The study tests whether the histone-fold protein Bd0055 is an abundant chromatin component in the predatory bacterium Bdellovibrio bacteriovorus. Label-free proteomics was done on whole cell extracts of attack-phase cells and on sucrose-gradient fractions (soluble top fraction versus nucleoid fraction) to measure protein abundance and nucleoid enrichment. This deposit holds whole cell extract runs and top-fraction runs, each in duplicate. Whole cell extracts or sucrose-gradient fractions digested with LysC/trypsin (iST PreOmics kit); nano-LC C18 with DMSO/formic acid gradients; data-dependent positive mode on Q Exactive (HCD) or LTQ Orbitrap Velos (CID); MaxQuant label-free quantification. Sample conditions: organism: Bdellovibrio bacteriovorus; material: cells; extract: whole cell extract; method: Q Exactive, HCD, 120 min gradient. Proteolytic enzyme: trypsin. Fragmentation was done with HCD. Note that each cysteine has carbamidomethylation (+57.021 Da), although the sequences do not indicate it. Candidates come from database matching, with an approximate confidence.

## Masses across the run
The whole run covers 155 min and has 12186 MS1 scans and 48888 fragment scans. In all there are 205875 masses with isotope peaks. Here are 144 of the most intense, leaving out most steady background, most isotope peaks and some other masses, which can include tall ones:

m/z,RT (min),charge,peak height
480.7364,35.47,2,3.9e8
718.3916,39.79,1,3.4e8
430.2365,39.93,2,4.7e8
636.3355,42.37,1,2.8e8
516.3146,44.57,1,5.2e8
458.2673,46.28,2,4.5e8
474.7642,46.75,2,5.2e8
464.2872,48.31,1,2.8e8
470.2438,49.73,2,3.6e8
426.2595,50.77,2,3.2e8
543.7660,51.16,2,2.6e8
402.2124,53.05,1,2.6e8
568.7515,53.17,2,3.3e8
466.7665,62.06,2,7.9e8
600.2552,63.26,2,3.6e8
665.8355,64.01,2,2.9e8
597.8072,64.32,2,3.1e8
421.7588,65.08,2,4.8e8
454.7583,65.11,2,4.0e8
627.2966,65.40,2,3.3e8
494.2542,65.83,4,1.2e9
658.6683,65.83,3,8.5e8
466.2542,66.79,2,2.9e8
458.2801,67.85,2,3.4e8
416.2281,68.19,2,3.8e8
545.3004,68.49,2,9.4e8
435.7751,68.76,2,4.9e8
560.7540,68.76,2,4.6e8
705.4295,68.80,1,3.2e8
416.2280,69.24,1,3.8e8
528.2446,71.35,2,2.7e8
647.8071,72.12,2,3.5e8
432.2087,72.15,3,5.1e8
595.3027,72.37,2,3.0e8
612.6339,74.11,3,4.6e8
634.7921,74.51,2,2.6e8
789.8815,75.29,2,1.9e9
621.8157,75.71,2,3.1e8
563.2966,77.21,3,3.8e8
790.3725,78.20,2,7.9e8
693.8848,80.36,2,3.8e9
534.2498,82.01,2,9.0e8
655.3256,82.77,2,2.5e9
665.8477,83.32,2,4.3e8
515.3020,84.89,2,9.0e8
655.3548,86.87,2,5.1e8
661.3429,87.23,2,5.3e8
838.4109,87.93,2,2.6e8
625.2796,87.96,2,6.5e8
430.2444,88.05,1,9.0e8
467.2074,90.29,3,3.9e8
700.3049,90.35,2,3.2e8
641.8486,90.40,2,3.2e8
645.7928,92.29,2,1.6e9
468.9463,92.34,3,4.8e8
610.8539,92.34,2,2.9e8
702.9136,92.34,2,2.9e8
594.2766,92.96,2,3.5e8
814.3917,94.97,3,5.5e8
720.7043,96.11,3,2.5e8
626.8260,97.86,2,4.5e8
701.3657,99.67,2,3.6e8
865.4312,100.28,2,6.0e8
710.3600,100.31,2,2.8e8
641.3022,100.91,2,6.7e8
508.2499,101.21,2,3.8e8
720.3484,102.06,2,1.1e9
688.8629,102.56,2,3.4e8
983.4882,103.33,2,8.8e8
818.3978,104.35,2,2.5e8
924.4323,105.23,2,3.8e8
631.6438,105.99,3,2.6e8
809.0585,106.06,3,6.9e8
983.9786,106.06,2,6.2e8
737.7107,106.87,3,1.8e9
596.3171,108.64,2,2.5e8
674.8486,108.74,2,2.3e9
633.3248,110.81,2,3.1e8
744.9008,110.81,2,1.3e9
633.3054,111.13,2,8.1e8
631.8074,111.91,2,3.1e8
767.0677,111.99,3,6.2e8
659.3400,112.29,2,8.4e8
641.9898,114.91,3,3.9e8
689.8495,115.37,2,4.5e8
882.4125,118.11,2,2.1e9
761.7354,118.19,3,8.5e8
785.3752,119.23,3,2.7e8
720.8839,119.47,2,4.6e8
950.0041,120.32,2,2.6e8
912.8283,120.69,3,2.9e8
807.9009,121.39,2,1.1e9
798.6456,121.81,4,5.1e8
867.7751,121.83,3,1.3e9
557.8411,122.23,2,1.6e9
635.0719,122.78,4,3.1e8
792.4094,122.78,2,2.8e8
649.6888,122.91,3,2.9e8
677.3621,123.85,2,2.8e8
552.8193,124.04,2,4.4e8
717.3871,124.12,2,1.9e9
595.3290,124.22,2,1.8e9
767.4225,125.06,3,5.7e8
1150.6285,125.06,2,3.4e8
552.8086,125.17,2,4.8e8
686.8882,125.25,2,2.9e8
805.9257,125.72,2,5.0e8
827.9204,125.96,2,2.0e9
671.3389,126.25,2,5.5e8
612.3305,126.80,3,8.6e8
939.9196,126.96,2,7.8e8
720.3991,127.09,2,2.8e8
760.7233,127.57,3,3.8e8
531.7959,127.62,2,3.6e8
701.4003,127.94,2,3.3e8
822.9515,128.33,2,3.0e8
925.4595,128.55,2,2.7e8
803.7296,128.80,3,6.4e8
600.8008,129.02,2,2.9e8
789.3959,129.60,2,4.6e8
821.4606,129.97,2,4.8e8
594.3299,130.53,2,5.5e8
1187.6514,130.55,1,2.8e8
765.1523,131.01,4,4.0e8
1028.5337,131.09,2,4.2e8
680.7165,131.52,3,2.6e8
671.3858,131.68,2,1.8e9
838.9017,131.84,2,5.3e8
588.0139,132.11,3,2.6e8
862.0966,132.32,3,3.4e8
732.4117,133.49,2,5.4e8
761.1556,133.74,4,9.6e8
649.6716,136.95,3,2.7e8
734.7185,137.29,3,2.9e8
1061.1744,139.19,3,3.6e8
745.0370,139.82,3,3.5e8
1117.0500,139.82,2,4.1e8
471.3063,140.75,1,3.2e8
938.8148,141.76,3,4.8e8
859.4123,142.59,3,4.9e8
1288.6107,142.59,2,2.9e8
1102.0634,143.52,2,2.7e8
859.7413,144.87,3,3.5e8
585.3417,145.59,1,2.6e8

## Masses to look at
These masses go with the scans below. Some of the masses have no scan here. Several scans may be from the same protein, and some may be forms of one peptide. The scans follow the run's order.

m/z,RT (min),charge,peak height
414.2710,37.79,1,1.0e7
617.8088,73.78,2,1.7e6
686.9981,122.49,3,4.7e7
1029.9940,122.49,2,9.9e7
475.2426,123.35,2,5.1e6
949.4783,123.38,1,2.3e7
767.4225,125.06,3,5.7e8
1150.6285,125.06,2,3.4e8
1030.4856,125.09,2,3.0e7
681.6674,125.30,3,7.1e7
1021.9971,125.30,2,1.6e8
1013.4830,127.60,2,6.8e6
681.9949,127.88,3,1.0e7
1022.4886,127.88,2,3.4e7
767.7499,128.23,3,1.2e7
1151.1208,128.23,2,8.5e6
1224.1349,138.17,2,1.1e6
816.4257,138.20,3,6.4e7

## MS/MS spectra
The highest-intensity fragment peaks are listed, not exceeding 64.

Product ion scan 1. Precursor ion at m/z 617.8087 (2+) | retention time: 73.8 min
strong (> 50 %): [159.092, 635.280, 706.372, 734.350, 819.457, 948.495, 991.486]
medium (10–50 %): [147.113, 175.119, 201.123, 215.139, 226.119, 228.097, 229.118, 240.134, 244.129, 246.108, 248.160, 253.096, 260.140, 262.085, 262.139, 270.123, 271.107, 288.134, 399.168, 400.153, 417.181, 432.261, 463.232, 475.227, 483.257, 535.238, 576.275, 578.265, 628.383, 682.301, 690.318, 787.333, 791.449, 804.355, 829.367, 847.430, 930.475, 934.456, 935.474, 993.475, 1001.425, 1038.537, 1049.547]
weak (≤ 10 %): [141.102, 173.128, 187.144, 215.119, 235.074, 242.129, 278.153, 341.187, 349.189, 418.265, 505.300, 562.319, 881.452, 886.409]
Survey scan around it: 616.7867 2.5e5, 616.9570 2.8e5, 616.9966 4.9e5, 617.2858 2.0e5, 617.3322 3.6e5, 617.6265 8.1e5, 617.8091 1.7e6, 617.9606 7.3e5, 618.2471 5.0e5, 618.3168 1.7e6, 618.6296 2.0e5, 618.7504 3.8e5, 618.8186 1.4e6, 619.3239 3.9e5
Potential peptides:
  GSVGSLVGDNAMK, confident, 99%
Explained peaks: 635.280 (y6), 734.350 (y7), 991.486 (y10), 847.430 (y8), 147.113 (y1), 226.119 (b3-H2O), 934.456 (y9), 463.232 (y4), 244.129 (b3), 578.265 (y5), 483.257 (b6-H2O), 278.153 (y2), 349.189 (y3)

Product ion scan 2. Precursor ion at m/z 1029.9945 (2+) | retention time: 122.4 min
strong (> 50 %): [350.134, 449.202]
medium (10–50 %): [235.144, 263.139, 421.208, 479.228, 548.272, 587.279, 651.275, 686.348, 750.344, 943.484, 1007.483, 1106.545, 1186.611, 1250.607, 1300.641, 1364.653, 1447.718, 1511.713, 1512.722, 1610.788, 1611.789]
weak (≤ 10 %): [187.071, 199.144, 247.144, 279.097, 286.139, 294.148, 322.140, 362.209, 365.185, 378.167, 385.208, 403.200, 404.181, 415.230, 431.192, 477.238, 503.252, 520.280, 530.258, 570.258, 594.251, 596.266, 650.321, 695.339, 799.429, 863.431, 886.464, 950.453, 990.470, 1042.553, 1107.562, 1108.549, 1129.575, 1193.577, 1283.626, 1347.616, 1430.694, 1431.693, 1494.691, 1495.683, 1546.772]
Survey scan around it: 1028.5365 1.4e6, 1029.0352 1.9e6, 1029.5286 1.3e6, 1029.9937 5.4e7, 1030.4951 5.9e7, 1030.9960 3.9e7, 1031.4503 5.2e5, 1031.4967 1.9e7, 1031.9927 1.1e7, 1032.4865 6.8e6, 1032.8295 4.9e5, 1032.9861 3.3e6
Potential peptides:
  ADYVVFNGSVGSLVGDNAM(+15.99)K, confident, 99%
Explained peaks: 350.134 (b3), 449.202 (b4), 651.275 (y6), 1007.483 (y10), 943.484 (y10-CH4SO), 421.208 (a4), 587.279 (y6-CH4SO), 1512.722 (y15 isotope), 1511.713 (y15), 1447.718 (b15-H2O), 548.272 (b5), 1364.653 (y14), 1250.607 (y13), 750.344 (y7), 479.228 (y4), 1300.641 (y14-CH4SO), 263.139 (int(YV)), 1186.611 (y13-CH4SO), 235.144 (int(YV-CO)), 686.348 (y7-CH4SO), 1106.545 (y11), 1611.789 (y16 isotope), 1610.788 (y16), 378.167 (int(DYV)), 294.148 (y2), 415.230 (y4-CH4SO), 1042.553 (y11-CH4SO), 950.453 (y9), 1193.577 (y12), 863.431 (y8), 365.185 (y3), 886.464 (y9-CH4SO), 1129.575 (y12-CH4SO), 695.339 (b6), 799.429 (y8-CH4SO), 1495.683 (y15-NH3 isotope), 279.097 (int(DY)), 530.258 (b5-H2O), 1494.691 (y15-NH3), 594.251 (y5), 322.140 (a3), 187.071 (b2), 1347.616 (y14-NH3), 199.144 (int(VV)), 431.192 (b4-H2O), 385.208 (int(LVGD)), 362.209 (int(YVV)), 247.144 (int(VF))

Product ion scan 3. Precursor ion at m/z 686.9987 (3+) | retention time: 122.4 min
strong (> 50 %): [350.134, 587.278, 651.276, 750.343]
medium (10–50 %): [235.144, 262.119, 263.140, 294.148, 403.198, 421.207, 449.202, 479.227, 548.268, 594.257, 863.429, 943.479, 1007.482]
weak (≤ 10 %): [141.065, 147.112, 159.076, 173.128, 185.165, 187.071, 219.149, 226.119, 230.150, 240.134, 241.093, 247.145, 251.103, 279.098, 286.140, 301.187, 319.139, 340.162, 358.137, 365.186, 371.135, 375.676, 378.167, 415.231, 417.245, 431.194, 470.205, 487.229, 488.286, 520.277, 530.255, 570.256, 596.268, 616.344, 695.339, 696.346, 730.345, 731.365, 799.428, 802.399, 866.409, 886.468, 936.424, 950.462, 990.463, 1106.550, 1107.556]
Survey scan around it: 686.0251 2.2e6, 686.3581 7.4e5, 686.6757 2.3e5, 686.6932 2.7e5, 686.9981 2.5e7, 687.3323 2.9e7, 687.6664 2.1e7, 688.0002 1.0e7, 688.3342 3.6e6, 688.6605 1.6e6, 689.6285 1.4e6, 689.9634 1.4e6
Same neutral mass as scan 2, at another charge and at about the same time. Recurring here: scan 2's y4, y5, y6, y7, y8, y9, y10 and y11.
Potential peptides:
  ADYVVFNGSVGSLVGDNAM(+15.99)K, confident, 99%
Explained peaks: 651.276 (y6), 350.134 (b3), 587.278 (y6-CH4SO), 750.343 (y7), 449.202 (b4), 1007.482 (y10), 943.479 (y10-CH4SO), 421.207 (a4), 548.268 (b5), 479.227 (y4), 294.148 (y2), 594.257 (y5), 235.144 (int(YV-CO)), 262.119 (int(FN)), 863.429 (y8), 263.140 (int(YV)), 187.071 (b2), 415.231 (y4-CH4SO), 358.137 (int(GDNA)), 950.462 (y9), 365.186 (y3), 219.149 (int(VF-CO)), 378.167 (int(DYV)), 530.255 (b5-H2O), 230.150 (y2-CH4SO), 279.098 (int(DY)), 799.428 (y8-CH4SO), 301.187 (y3-CH4SO), 147.112 (y1), 886.468 (y9-CH4SO), 247.145 (int(VF)), 520.277 (a5), 251.103 (int(DY-CO)), 866.409 (b8), 990.463 (y10-NH3), 1107.556 (y11 isotope), 695.339 (b6), 431.194 (b4-H2O), 159.076 (a2), 1106.550 (y11), 375.676 (y7 2+), 319.139 (int(FNG))

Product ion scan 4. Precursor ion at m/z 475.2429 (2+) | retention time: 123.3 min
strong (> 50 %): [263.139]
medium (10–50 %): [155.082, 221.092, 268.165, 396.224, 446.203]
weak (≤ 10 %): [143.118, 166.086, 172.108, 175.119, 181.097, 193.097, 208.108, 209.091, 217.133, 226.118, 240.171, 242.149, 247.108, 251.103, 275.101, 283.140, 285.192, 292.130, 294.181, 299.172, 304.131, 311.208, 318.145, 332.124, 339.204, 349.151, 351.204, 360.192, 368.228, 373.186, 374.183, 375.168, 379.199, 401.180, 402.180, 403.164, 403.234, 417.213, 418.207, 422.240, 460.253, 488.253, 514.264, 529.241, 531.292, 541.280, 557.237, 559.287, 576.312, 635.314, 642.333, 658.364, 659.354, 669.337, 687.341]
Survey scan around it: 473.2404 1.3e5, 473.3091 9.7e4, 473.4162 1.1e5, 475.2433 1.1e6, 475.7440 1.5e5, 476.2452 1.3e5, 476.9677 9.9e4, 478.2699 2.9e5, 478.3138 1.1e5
Potential peptides:
  YGAPGLQPF, confident, 99%
Explained peaks: 263.139 (y2), 396.224 (int(PGLQ)), 221.092 (b2), 268.165 (int(PGL)), 155.082 (int(PG)), 446.203 (b5), 166.086 (y1), 531.292 (a6), 559.287 (b6), 292.130 (b3), 373.186 (y3-H2O), 659.354 (a7), 687.341 (b7), 418.207 (a5), 242.149 (int(LQ)), 226.118 (int(QP)), 283.140 (int(GAPG)), 193.097 (a2), 299.172 (int(GLQ)), 339.204 (int(LQP)), 541.280 (b6-H2O), 669.337 (b7-H2O)

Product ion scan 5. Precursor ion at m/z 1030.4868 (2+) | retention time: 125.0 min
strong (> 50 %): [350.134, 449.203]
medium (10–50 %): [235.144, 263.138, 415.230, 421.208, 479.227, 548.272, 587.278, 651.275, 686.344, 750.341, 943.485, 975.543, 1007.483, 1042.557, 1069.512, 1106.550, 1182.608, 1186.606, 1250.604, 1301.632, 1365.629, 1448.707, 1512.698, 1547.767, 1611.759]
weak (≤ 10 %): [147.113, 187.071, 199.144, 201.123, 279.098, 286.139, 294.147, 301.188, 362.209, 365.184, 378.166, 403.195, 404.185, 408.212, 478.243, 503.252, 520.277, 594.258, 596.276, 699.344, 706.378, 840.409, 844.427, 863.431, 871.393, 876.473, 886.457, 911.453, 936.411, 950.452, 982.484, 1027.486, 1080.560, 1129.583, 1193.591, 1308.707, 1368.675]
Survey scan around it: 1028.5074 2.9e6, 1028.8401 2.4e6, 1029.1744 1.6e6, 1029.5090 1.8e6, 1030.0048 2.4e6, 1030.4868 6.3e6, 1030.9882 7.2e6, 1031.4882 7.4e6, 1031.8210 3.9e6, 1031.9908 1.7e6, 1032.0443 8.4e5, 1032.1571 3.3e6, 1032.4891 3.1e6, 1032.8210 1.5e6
Compared with scan 2, the neutral mass is about 0.98 Da heavier. Recurring here: scan 2's y6, y7, y8, y9, y10, y11, y12 and y13. Moved by the same mass: scan 2's y14 to 1365.629, y15 to 1512.698, y16 to 1611.759.
Potential peptides:
  ADYVVFN(+0.98)GSVGSLVGDNAM(+15.99)K, confident, 99%
Explained peaks: 350.134 (b3), 449.203 (b4), 1007.483 (y10), 651.275 (y6), 1250.604 (y13), 421.208 (a4), 1512.698 (y15), 587.278 (y6-CH4SO), 943.485 (y10-CH4SO), 1448.707 (b15-H2O), 548.272 (b5), 1186.606 (y13-CH4SO), 1365.629 (y14), 479.227 (y4), 750.341 (y7), 1611.759 (y16), 1106.550 (y11), 263.138 (int(YV)), 1301.632 (y14-CH4SO), 1547.767 (y16-CH4SO), 235.144 (int(YV-CO)), 415.230 (y4-CH4SO), 686.344 (y7-CH4SO), 1042.557 (y11-CH4SO), 378.166 (int(DYV)), 520.277 (a5), 863.431 (y8), 950.452 (y9), 294.147 (y2), 1193.591 (y12), 365.184 (y3), 279.098 (int(DY)), 594.258 (y5), 886.457 (y9-CH4SO), 936.411 (b9-H2O), 199.144 (int(VV)), 301.188 (y3-CH4SO), 1129.583 (y12-CH4SO), 187.071 (b2), 201.123 (int(SL)), 362.209 (int(YVV)), 147.113 (y1)

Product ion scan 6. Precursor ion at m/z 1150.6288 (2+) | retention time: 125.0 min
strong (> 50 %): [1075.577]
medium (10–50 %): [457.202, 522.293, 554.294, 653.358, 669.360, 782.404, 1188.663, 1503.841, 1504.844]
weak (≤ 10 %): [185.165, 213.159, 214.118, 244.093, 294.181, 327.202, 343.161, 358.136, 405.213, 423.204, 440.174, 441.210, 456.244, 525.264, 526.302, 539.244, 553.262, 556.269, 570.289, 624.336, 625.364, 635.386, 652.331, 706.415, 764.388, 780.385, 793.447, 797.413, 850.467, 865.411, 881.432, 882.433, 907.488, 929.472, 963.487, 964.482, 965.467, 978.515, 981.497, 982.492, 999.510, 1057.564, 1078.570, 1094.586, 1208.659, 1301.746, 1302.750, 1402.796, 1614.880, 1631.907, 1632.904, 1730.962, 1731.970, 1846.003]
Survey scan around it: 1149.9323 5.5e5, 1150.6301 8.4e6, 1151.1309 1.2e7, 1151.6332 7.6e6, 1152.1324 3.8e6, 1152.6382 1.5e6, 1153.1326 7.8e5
Potential peptides:
  LVNENVQTTLIPAGGSAIVEFK, confident, 99%
Explained peaks: 1075.577 (y11), 1188.663 (y12), 669.360 (b6), 522.293 (y4), 1504.844 (y15 isotope), 1503.841 (y15), 457.202 (int(VNEN)), 244.093 (int(NE)), 1632.904 (y16 isotope), 358.136 (int(NEN)), 1402.796 (y14), 1302.750 (y13 isotope), 907.488 (y9), 1631.907 (y16), 1301.746 (y13), 652.331 (b6-NH3), 570.289 (b5), 441.210 (int(PAGGSA)), 1614.880 (y16-NH3), 327.202 (b3), 294.181 (y2), 553.262 (b5-NH3), 1094.586 (b10-H2O), 456.244 (b4), 1057.564 (y11-H2O), 978.515 (y10), 982.492 (b9-NH3), 981.497 (b9-H2O), 1731.970 (y17 isotope), 780.385 (b7-NH3), 850.467 (y8), 213.159 (b2), 405.213 (y3-H2O), 706.415 (y6), 793.447 (y7), 797.413 (b7), 185.165 (a2), 343.161 (int(VNE)), 214.118 (int(VN)), 1208.659 (b11-NH3), 999.510 (b9), 881.432 (b8-NH3), 1730.962 (y17)

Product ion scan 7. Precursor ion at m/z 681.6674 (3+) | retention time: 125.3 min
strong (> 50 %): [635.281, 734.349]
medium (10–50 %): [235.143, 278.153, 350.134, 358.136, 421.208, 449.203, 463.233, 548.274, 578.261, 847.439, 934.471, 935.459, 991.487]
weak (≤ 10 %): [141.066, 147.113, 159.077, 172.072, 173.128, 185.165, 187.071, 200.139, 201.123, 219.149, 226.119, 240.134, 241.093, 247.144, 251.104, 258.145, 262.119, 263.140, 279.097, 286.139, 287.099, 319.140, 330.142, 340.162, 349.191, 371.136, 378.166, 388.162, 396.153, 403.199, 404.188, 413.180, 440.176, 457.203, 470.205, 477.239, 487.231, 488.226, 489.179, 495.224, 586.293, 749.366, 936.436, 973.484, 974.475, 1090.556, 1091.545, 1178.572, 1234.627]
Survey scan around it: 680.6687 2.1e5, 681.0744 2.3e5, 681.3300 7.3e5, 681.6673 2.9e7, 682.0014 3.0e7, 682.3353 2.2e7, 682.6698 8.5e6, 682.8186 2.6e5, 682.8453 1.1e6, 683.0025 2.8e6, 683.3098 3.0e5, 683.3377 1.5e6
Against scan 3, this peptide measures about 15.99 Da lighter. Shared peaks include scan 3's b2, b3, b4, b5 and y1. Shifted by that mass: that scan's y2 to 278.153, y3 to 349.191, y4 to 463.233, y5 to 578.261, y6 to 635.281.
Potential peptides:
  ADYVVFNGSVGSLVGDNAMK, confident, 99%
Explained peaks: 635.281 (y6), 734.349 (y7), 350.134 (b3), 991.487 (y10), 449.203 (b4), 463.233 (y4), 358.136 (int(GDNA)), 421.208 (a4), 847.439 (y8), 548.274 (b5), 235.143 (int(YV-CO)), 578.261 (y5), 934.471 (y9), 278.153 (y2), 262.119 (int(FN)), 187.071 (b2), 147.113 (y1), 263.140 (int(YV)), 378.166 (int(DYV)), 973.484 (y10-H2O), 240.134 (int(GSL-H2O)), 1090.556 (y11), 319.140 (int(FNG)), 349.191 (y3), 219.149 (int(VF-CO)), 287.099 (int(GDN)), 201.123 (int(SL)), 258.145 (int(GSL)), 173.128 (int(SL-CO)), 279.097 (int(DY)), 159.077 (a2), 247.144 (int(VF)), 172.072 (int(NG)), 251.104 (int(DY-CO))

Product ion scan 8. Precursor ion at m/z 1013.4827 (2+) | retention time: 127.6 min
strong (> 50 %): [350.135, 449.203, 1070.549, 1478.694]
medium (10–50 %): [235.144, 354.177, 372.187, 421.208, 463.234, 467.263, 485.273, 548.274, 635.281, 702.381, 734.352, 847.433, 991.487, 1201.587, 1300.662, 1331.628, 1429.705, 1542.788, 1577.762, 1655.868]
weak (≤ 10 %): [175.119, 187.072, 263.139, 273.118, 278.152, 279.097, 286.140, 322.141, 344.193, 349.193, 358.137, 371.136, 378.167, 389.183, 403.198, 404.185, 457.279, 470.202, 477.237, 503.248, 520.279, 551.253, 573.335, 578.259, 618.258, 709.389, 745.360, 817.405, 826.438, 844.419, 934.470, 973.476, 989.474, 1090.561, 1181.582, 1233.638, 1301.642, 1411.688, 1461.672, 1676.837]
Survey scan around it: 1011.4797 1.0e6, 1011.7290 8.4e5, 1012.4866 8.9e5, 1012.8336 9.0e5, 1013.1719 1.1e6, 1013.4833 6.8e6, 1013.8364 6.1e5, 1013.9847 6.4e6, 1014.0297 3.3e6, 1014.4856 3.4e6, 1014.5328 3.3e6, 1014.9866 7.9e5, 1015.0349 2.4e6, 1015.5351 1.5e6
Relative to scan 7, this peptide measures about 17.03 Da lighter. Recurring here: that scan's y4, y5, y6, y7, y8, y9, y10 and y11.
Potential peptides:
  ADYVVFN(-17.03)GSVGSLVGDNAMK, likely, 70%
Explained peaks: 350.135 (b3), 1478.694 (y15), 449.203 (b4), 635.281 (y6), 991.487 (y10), 1577.762 (y16), 1331.628 (y14), 421.208 (a4), 734.352 (y7), 463.234 (y4), 235.144 (int(YV-CO)), 548.274 (b5), 847.433 (y8), 263.139 (int(YV)), 934.470 (y9), 520.279 (a5), 1090.561 (y11), 278.152 (y2), 578.259 (y5), 973.476 (y10-H2O), 378.167 (int(DYV)), 279.097 (int(DY)), 322.141 (a3), 1461.672 (y15-NH3), 358.137 (int(GDNA)), 349.193 (y3), 187.072 (b2), 477.237 (int(DYVV)), 1676.837 (y17), 618.258 (y6-NH3)

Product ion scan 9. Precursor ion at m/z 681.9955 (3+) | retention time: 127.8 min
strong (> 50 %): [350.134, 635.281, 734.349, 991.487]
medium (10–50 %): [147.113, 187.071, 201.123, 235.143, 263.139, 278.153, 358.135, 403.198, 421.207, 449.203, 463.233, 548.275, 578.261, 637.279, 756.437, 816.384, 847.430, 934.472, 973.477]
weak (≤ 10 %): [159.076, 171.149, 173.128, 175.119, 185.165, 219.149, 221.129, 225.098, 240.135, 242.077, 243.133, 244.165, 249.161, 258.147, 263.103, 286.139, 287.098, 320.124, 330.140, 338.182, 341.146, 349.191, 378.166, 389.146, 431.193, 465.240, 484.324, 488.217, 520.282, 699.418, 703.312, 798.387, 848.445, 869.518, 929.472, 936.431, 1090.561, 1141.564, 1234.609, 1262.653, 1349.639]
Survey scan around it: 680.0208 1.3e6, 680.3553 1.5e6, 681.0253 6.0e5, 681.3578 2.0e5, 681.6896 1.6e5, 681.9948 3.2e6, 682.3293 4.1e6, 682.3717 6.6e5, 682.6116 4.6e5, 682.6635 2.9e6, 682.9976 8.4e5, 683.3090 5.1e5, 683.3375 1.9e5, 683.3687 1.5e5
Compared with scan 7, the neutral mass is about 0.98 Da heavier. Recurring here: that scan's y4, y5, y6, y7, y8, y9, y10 and y11.
Potential peptides:
  ADYVVFN(+0.98)GSVGSLVGDNAMK, confident, 98%
Explained peaks: 635.281 (y6), 734.349 (y7), 350.134 (b3), 991.487 (y10), 449.203 (b4), 358.135 (int(GDNA)), 463.233 (y4), 421.207 (a4), 278.153 (y2), 235.143 (int(YV-CO)), 548.275 (b5), 847.430 (y8), 147.113 (y1), 934.472 (y9), 973.477 (y10-H2O), 187.071 (b2), 263.139 (int(YV)), 578.261 (y5), 201.123 (int(SL)), 798.387 (y16 2+), 1090.561 (y11), 378.166 (int(DYV)), 240.135 (int(GSL-H2O)), 431.193 (b4-H2O), 1234.609 (y13), 349.191 (y3), 173.128 (int(SL-CO)), 287.098 (int(GDN)), 263.103 (int(FN(+0.98))), 159.076 (a2), 258.147 (int(GSL)), 320.124 (int(FN(+0.98)G)), 1349.639 (y14)

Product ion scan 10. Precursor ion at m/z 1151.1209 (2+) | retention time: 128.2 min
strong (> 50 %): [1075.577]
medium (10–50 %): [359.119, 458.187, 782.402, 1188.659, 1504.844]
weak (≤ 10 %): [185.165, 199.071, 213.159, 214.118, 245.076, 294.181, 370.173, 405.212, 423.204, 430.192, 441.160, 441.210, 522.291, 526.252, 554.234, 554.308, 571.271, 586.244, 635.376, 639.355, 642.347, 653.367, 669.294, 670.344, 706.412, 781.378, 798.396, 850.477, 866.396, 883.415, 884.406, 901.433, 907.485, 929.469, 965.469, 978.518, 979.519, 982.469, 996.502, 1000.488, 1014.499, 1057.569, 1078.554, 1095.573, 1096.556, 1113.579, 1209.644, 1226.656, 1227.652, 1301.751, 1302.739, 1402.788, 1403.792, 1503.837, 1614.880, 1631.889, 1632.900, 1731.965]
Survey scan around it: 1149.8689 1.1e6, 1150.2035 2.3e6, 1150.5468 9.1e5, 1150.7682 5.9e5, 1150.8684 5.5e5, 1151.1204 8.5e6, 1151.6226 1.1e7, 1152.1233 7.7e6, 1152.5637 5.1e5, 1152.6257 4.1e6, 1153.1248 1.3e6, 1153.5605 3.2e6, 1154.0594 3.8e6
Against scan 6, the neutral mass is about 0.98 Da heavier. Recurring here: that scan's y9, y10, y11, y12, y13, y14, y15 and y16. Shifted by that mass: that scan's b5 to 571.271, b6 to 670.344, b7 to 798.396, b9 to 1000.488.
Potential peptides:
  LVN(+0.98)ENVQTTLIPAGGSAIVEFK, possible, 55%
  LVNEN(+0.98)VQTTLIPAGGSAIVEFK, possible, 40%
Explained peaks under the best match: 1075.577 (y11), 1188.659 (y12), 458.187 (int(VN(+0.98)EN)), 1504.844 (y15 isotope), 359.119 (int(N(+0.98)EN)), 1503.837 (y15), 1403.792 (y14 isotope), 522.291 (y4), 1402.788 (y14), 1632.900 (y16 isotope), 1301.751 (y13), 294.181 (y2), 441.210 (int(PAGGSA)), 1631.889 (y16), 571.271 (b5), 907.485 (y9), 1614.880 (y16-NH3), 670.344 (b6), 635.376 (y5), 1113.579 (b10), 798.396 (b7), 1057.569 (y11-H2O), 1095.573 (b10-H2O), 642.347 (a6), 405.212 (y3-H2O), 1096.556 (b10-NH3), 1000.488 (b9), 185.165 (a2), 982.469 (b9-H2O), 979.519 (y10 isotope), 1227.652 (b11 isotope), 1209.644 (b11-NH3), 1226.656 (b11), 706.412 (y6), 245.076 (int(N(+0.98)E)), 370.173 (int(PAGGS)), 978.518 (y10), 781.378 (b7-NH3), 213.159 (b2), 214.118 (int(NV))

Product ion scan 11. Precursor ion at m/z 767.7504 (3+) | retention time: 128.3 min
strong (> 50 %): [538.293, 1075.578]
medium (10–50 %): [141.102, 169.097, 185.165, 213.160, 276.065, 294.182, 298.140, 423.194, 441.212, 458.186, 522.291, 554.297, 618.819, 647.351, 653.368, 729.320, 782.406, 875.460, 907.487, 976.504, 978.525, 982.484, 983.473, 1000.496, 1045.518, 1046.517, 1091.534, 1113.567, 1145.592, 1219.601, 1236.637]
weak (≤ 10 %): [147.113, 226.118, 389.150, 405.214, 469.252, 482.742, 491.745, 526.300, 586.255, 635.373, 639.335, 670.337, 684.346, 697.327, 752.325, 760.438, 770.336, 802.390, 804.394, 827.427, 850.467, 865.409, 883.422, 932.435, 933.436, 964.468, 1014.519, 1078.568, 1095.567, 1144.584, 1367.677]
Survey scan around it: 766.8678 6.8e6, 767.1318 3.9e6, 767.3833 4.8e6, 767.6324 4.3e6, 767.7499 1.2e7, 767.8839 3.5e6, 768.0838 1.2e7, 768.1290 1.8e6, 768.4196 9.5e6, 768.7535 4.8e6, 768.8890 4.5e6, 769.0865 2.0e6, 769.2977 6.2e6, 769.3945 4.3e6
Against scan 6, the neutral mass is about 0.99 Da heavier. Shared peaks include scan 6's b2, y2, y4, y8, y9, y10 and y11. Shifted by that mass: that scan's b6 to 670.337, b9 to 1000.496.
Potential peptides:
  LVNEN(+0.98)VQTTLIPAGGSAIVEFK, possible, 50%
  LVN(+0.98)ENVQTTLIPAGGSAIVEFK, possible, 45%
Explained peaks under the best match: 1075.578 (y11), 538.293 (y11 2+), 907.487 (y9), 978.525 (y10), 185.165 (a2), 294.182 (y2), 141.102 (int(PA-CO)), 169.097 (int(PA)), 213.160 (b2), 982.484 (b9-H2O), 522.291 (y4), 441.212 (int(PAGGSA)), 1113.567 (b10), 983.473 (b9-NH3), 1000.496 (b9), 458.186 (int(VNEN(+0.98))), 226.118 (int(PAG)), 1095.567 (b10-H2O), 670.337 (b6), 147.113 (y1), 850.467 (y8), 405.214 (y3-H2O), 635.373 (y5)

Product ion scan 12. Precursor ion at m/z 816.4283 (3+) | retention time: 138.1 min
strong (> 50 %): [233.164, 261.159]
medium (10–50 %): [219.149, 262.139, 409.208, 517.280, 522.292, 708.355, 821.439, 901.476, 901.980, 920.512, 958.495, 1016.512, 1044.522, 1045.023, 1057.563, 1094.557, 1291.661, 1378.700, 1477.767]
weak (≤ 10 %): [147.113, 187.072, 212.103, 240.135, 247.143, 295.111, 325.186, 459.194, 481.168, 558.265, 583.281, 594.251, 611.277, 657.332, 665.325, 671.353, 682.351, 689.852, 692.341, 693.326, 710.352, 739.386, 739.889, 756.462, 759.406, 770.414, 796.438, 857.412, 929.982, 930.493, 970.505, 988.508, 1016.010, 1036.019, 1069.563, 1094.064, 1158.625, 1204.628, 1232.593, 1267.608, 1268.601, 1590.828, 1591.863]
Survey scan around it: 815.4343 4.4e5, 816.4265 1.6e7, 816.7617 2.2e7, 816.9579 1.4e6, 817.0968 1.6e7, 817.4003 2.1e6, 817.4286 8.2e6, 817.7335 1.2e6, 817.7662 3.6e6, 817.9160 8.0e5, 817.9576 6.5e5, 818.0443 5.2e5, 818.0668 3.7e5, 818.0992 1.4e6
Potential peptides:
  LFVGN(+0.98)GGPNLVSSFHVIGEIFDK, confident, 99%
Explained peaks: 233.164 (a2), 261.159 (b2), 1378.700 (y12), 1045.023 (y20 2+ isotope), 708.355 (y6), 821.439 (y7), 1044.522 (y20 2+), 409.208 (y3), 1477.767 (y13), 958.495 (y18 2+), 219.149 (int(FV-CO)), 1094.557 (y21 2+ isotope), 1057.563 (y9), 901.980 (y16 2+ isotope), 920.512 (y8), 1016.512 (y19 2+ isotope), 262.139 (y2), 901.476 (y16 2+), 1291.661 (y11), 522.292 (y4), 1016.010 (y19 2+), 739.889 (y13 2+ isotope), 1094.064 (y21 2+), 212.103 (int(PN)), 147.113 (y1), 739.386 (y13 2+), 325.186 (int(PNL)), 689.852 (y12 2+), 929.982 (y17 2+), 857.412 (b9), 1204.628 (y10), 1036.019 (y20-NH3 2+), 187.072 (int(GE)), 970.505 (b10), 247.143 (int(FV)), 459.194 (int(SSFH)), 1069.563 (b11)

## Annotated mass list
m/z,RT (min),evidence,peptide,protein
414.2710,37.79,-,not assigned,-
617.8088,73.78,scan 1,GSVGSLVGDNAMK,Copper-containing nitrite reductase (Q6MK08)
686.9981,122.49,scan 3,ADYVVFNGSVGSLVGDNAM(+15.99)K,Copper-containing nitrite reductase (Q6MK08)
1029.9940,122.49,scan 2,ADYVVFNGSVGSLVGDNAM(+15.99)K,Copper-containing nitrite reductase (Q6MK08)
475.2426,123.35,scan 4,YGAPGLQPF,Copper-containing nitrite reductase (Q6MK08)
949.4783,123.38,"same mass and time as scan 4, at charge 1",YGAPGLQPF,Copper-containing nitrite reductase (Q6MK08)
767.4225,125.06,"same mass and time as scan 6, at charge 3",LVNENVQTTLIPAGGSAIVEFK,Copper-containing nitrite reductase (Q6MK08)
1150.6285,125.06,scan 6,LVNENVQTTLIPAGGSAIVEFK,Copper-containing nitrite reductase (Q6MK08)
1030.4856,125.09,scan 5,ADYVVFN(+0.98)GSVGSLVGDNAM(+15.99)K,Copper-containing nitrite reductase (Q6MK08)
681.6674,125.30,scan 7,ADYVVFNGSVGSLVGDNAMK,Copper-containing nitrite reductase (Q6MK08)
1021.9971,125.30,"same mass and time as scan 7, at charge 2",ADYVVFNGSVGSLVGDNAMK,Copper-containing nitrite reductase (Q6MK08)
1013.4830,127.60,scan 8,ADYVVFN(-17.03)GSVGSLVGDNAMK (uncertain),"Copper-containing nitrite reductase (Q6MK08), if the peptide is right"
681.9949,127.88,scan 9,ADYVVFN(+0.98)GSVGSLVGDNAMK,Copper-containing nitrite reductase (Q6MK08)
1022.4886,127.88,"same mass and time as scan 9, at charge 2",ADYVVFN(+0.98)GSVGSLVGDNAMK,Copper-containing nitrite reductase (Q6MK08)
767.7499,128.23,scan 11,LVNEN(+0.98)VQTTLIPAGGSAIVEFK (site uncertain),Copper-containing nitrite reductase (Q6MK08)
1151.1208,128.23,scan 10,LVN(+0.98)ENVQTTLIPAGGSAIVEFK (site uncertain),Copper-containing nitrite reductase (Q6MK08)
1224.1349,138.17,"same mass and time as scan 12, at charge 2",LFVGN(+0.98)GGPNLVSSFHVIGEIFDK,Copper-containing nitrite reductase (Q6MK08)
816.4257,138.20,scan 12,LFVGN(+0.98)GGPNLVSSFHVIGEIFDK,Copper-containing nitrite reductase (Q6MK08)

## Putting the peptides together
- Scans 1, 2, 3, 4, 5, 6, 7, 9, 10, 11 and 12: 5 peptides of Copper-containing nitrite reductase (Bd2608, Q6MK08). These scans cover residues 195-203, 213-232, 241-263 and 271-292 of its 471 residues. Scan 8 may belong here too.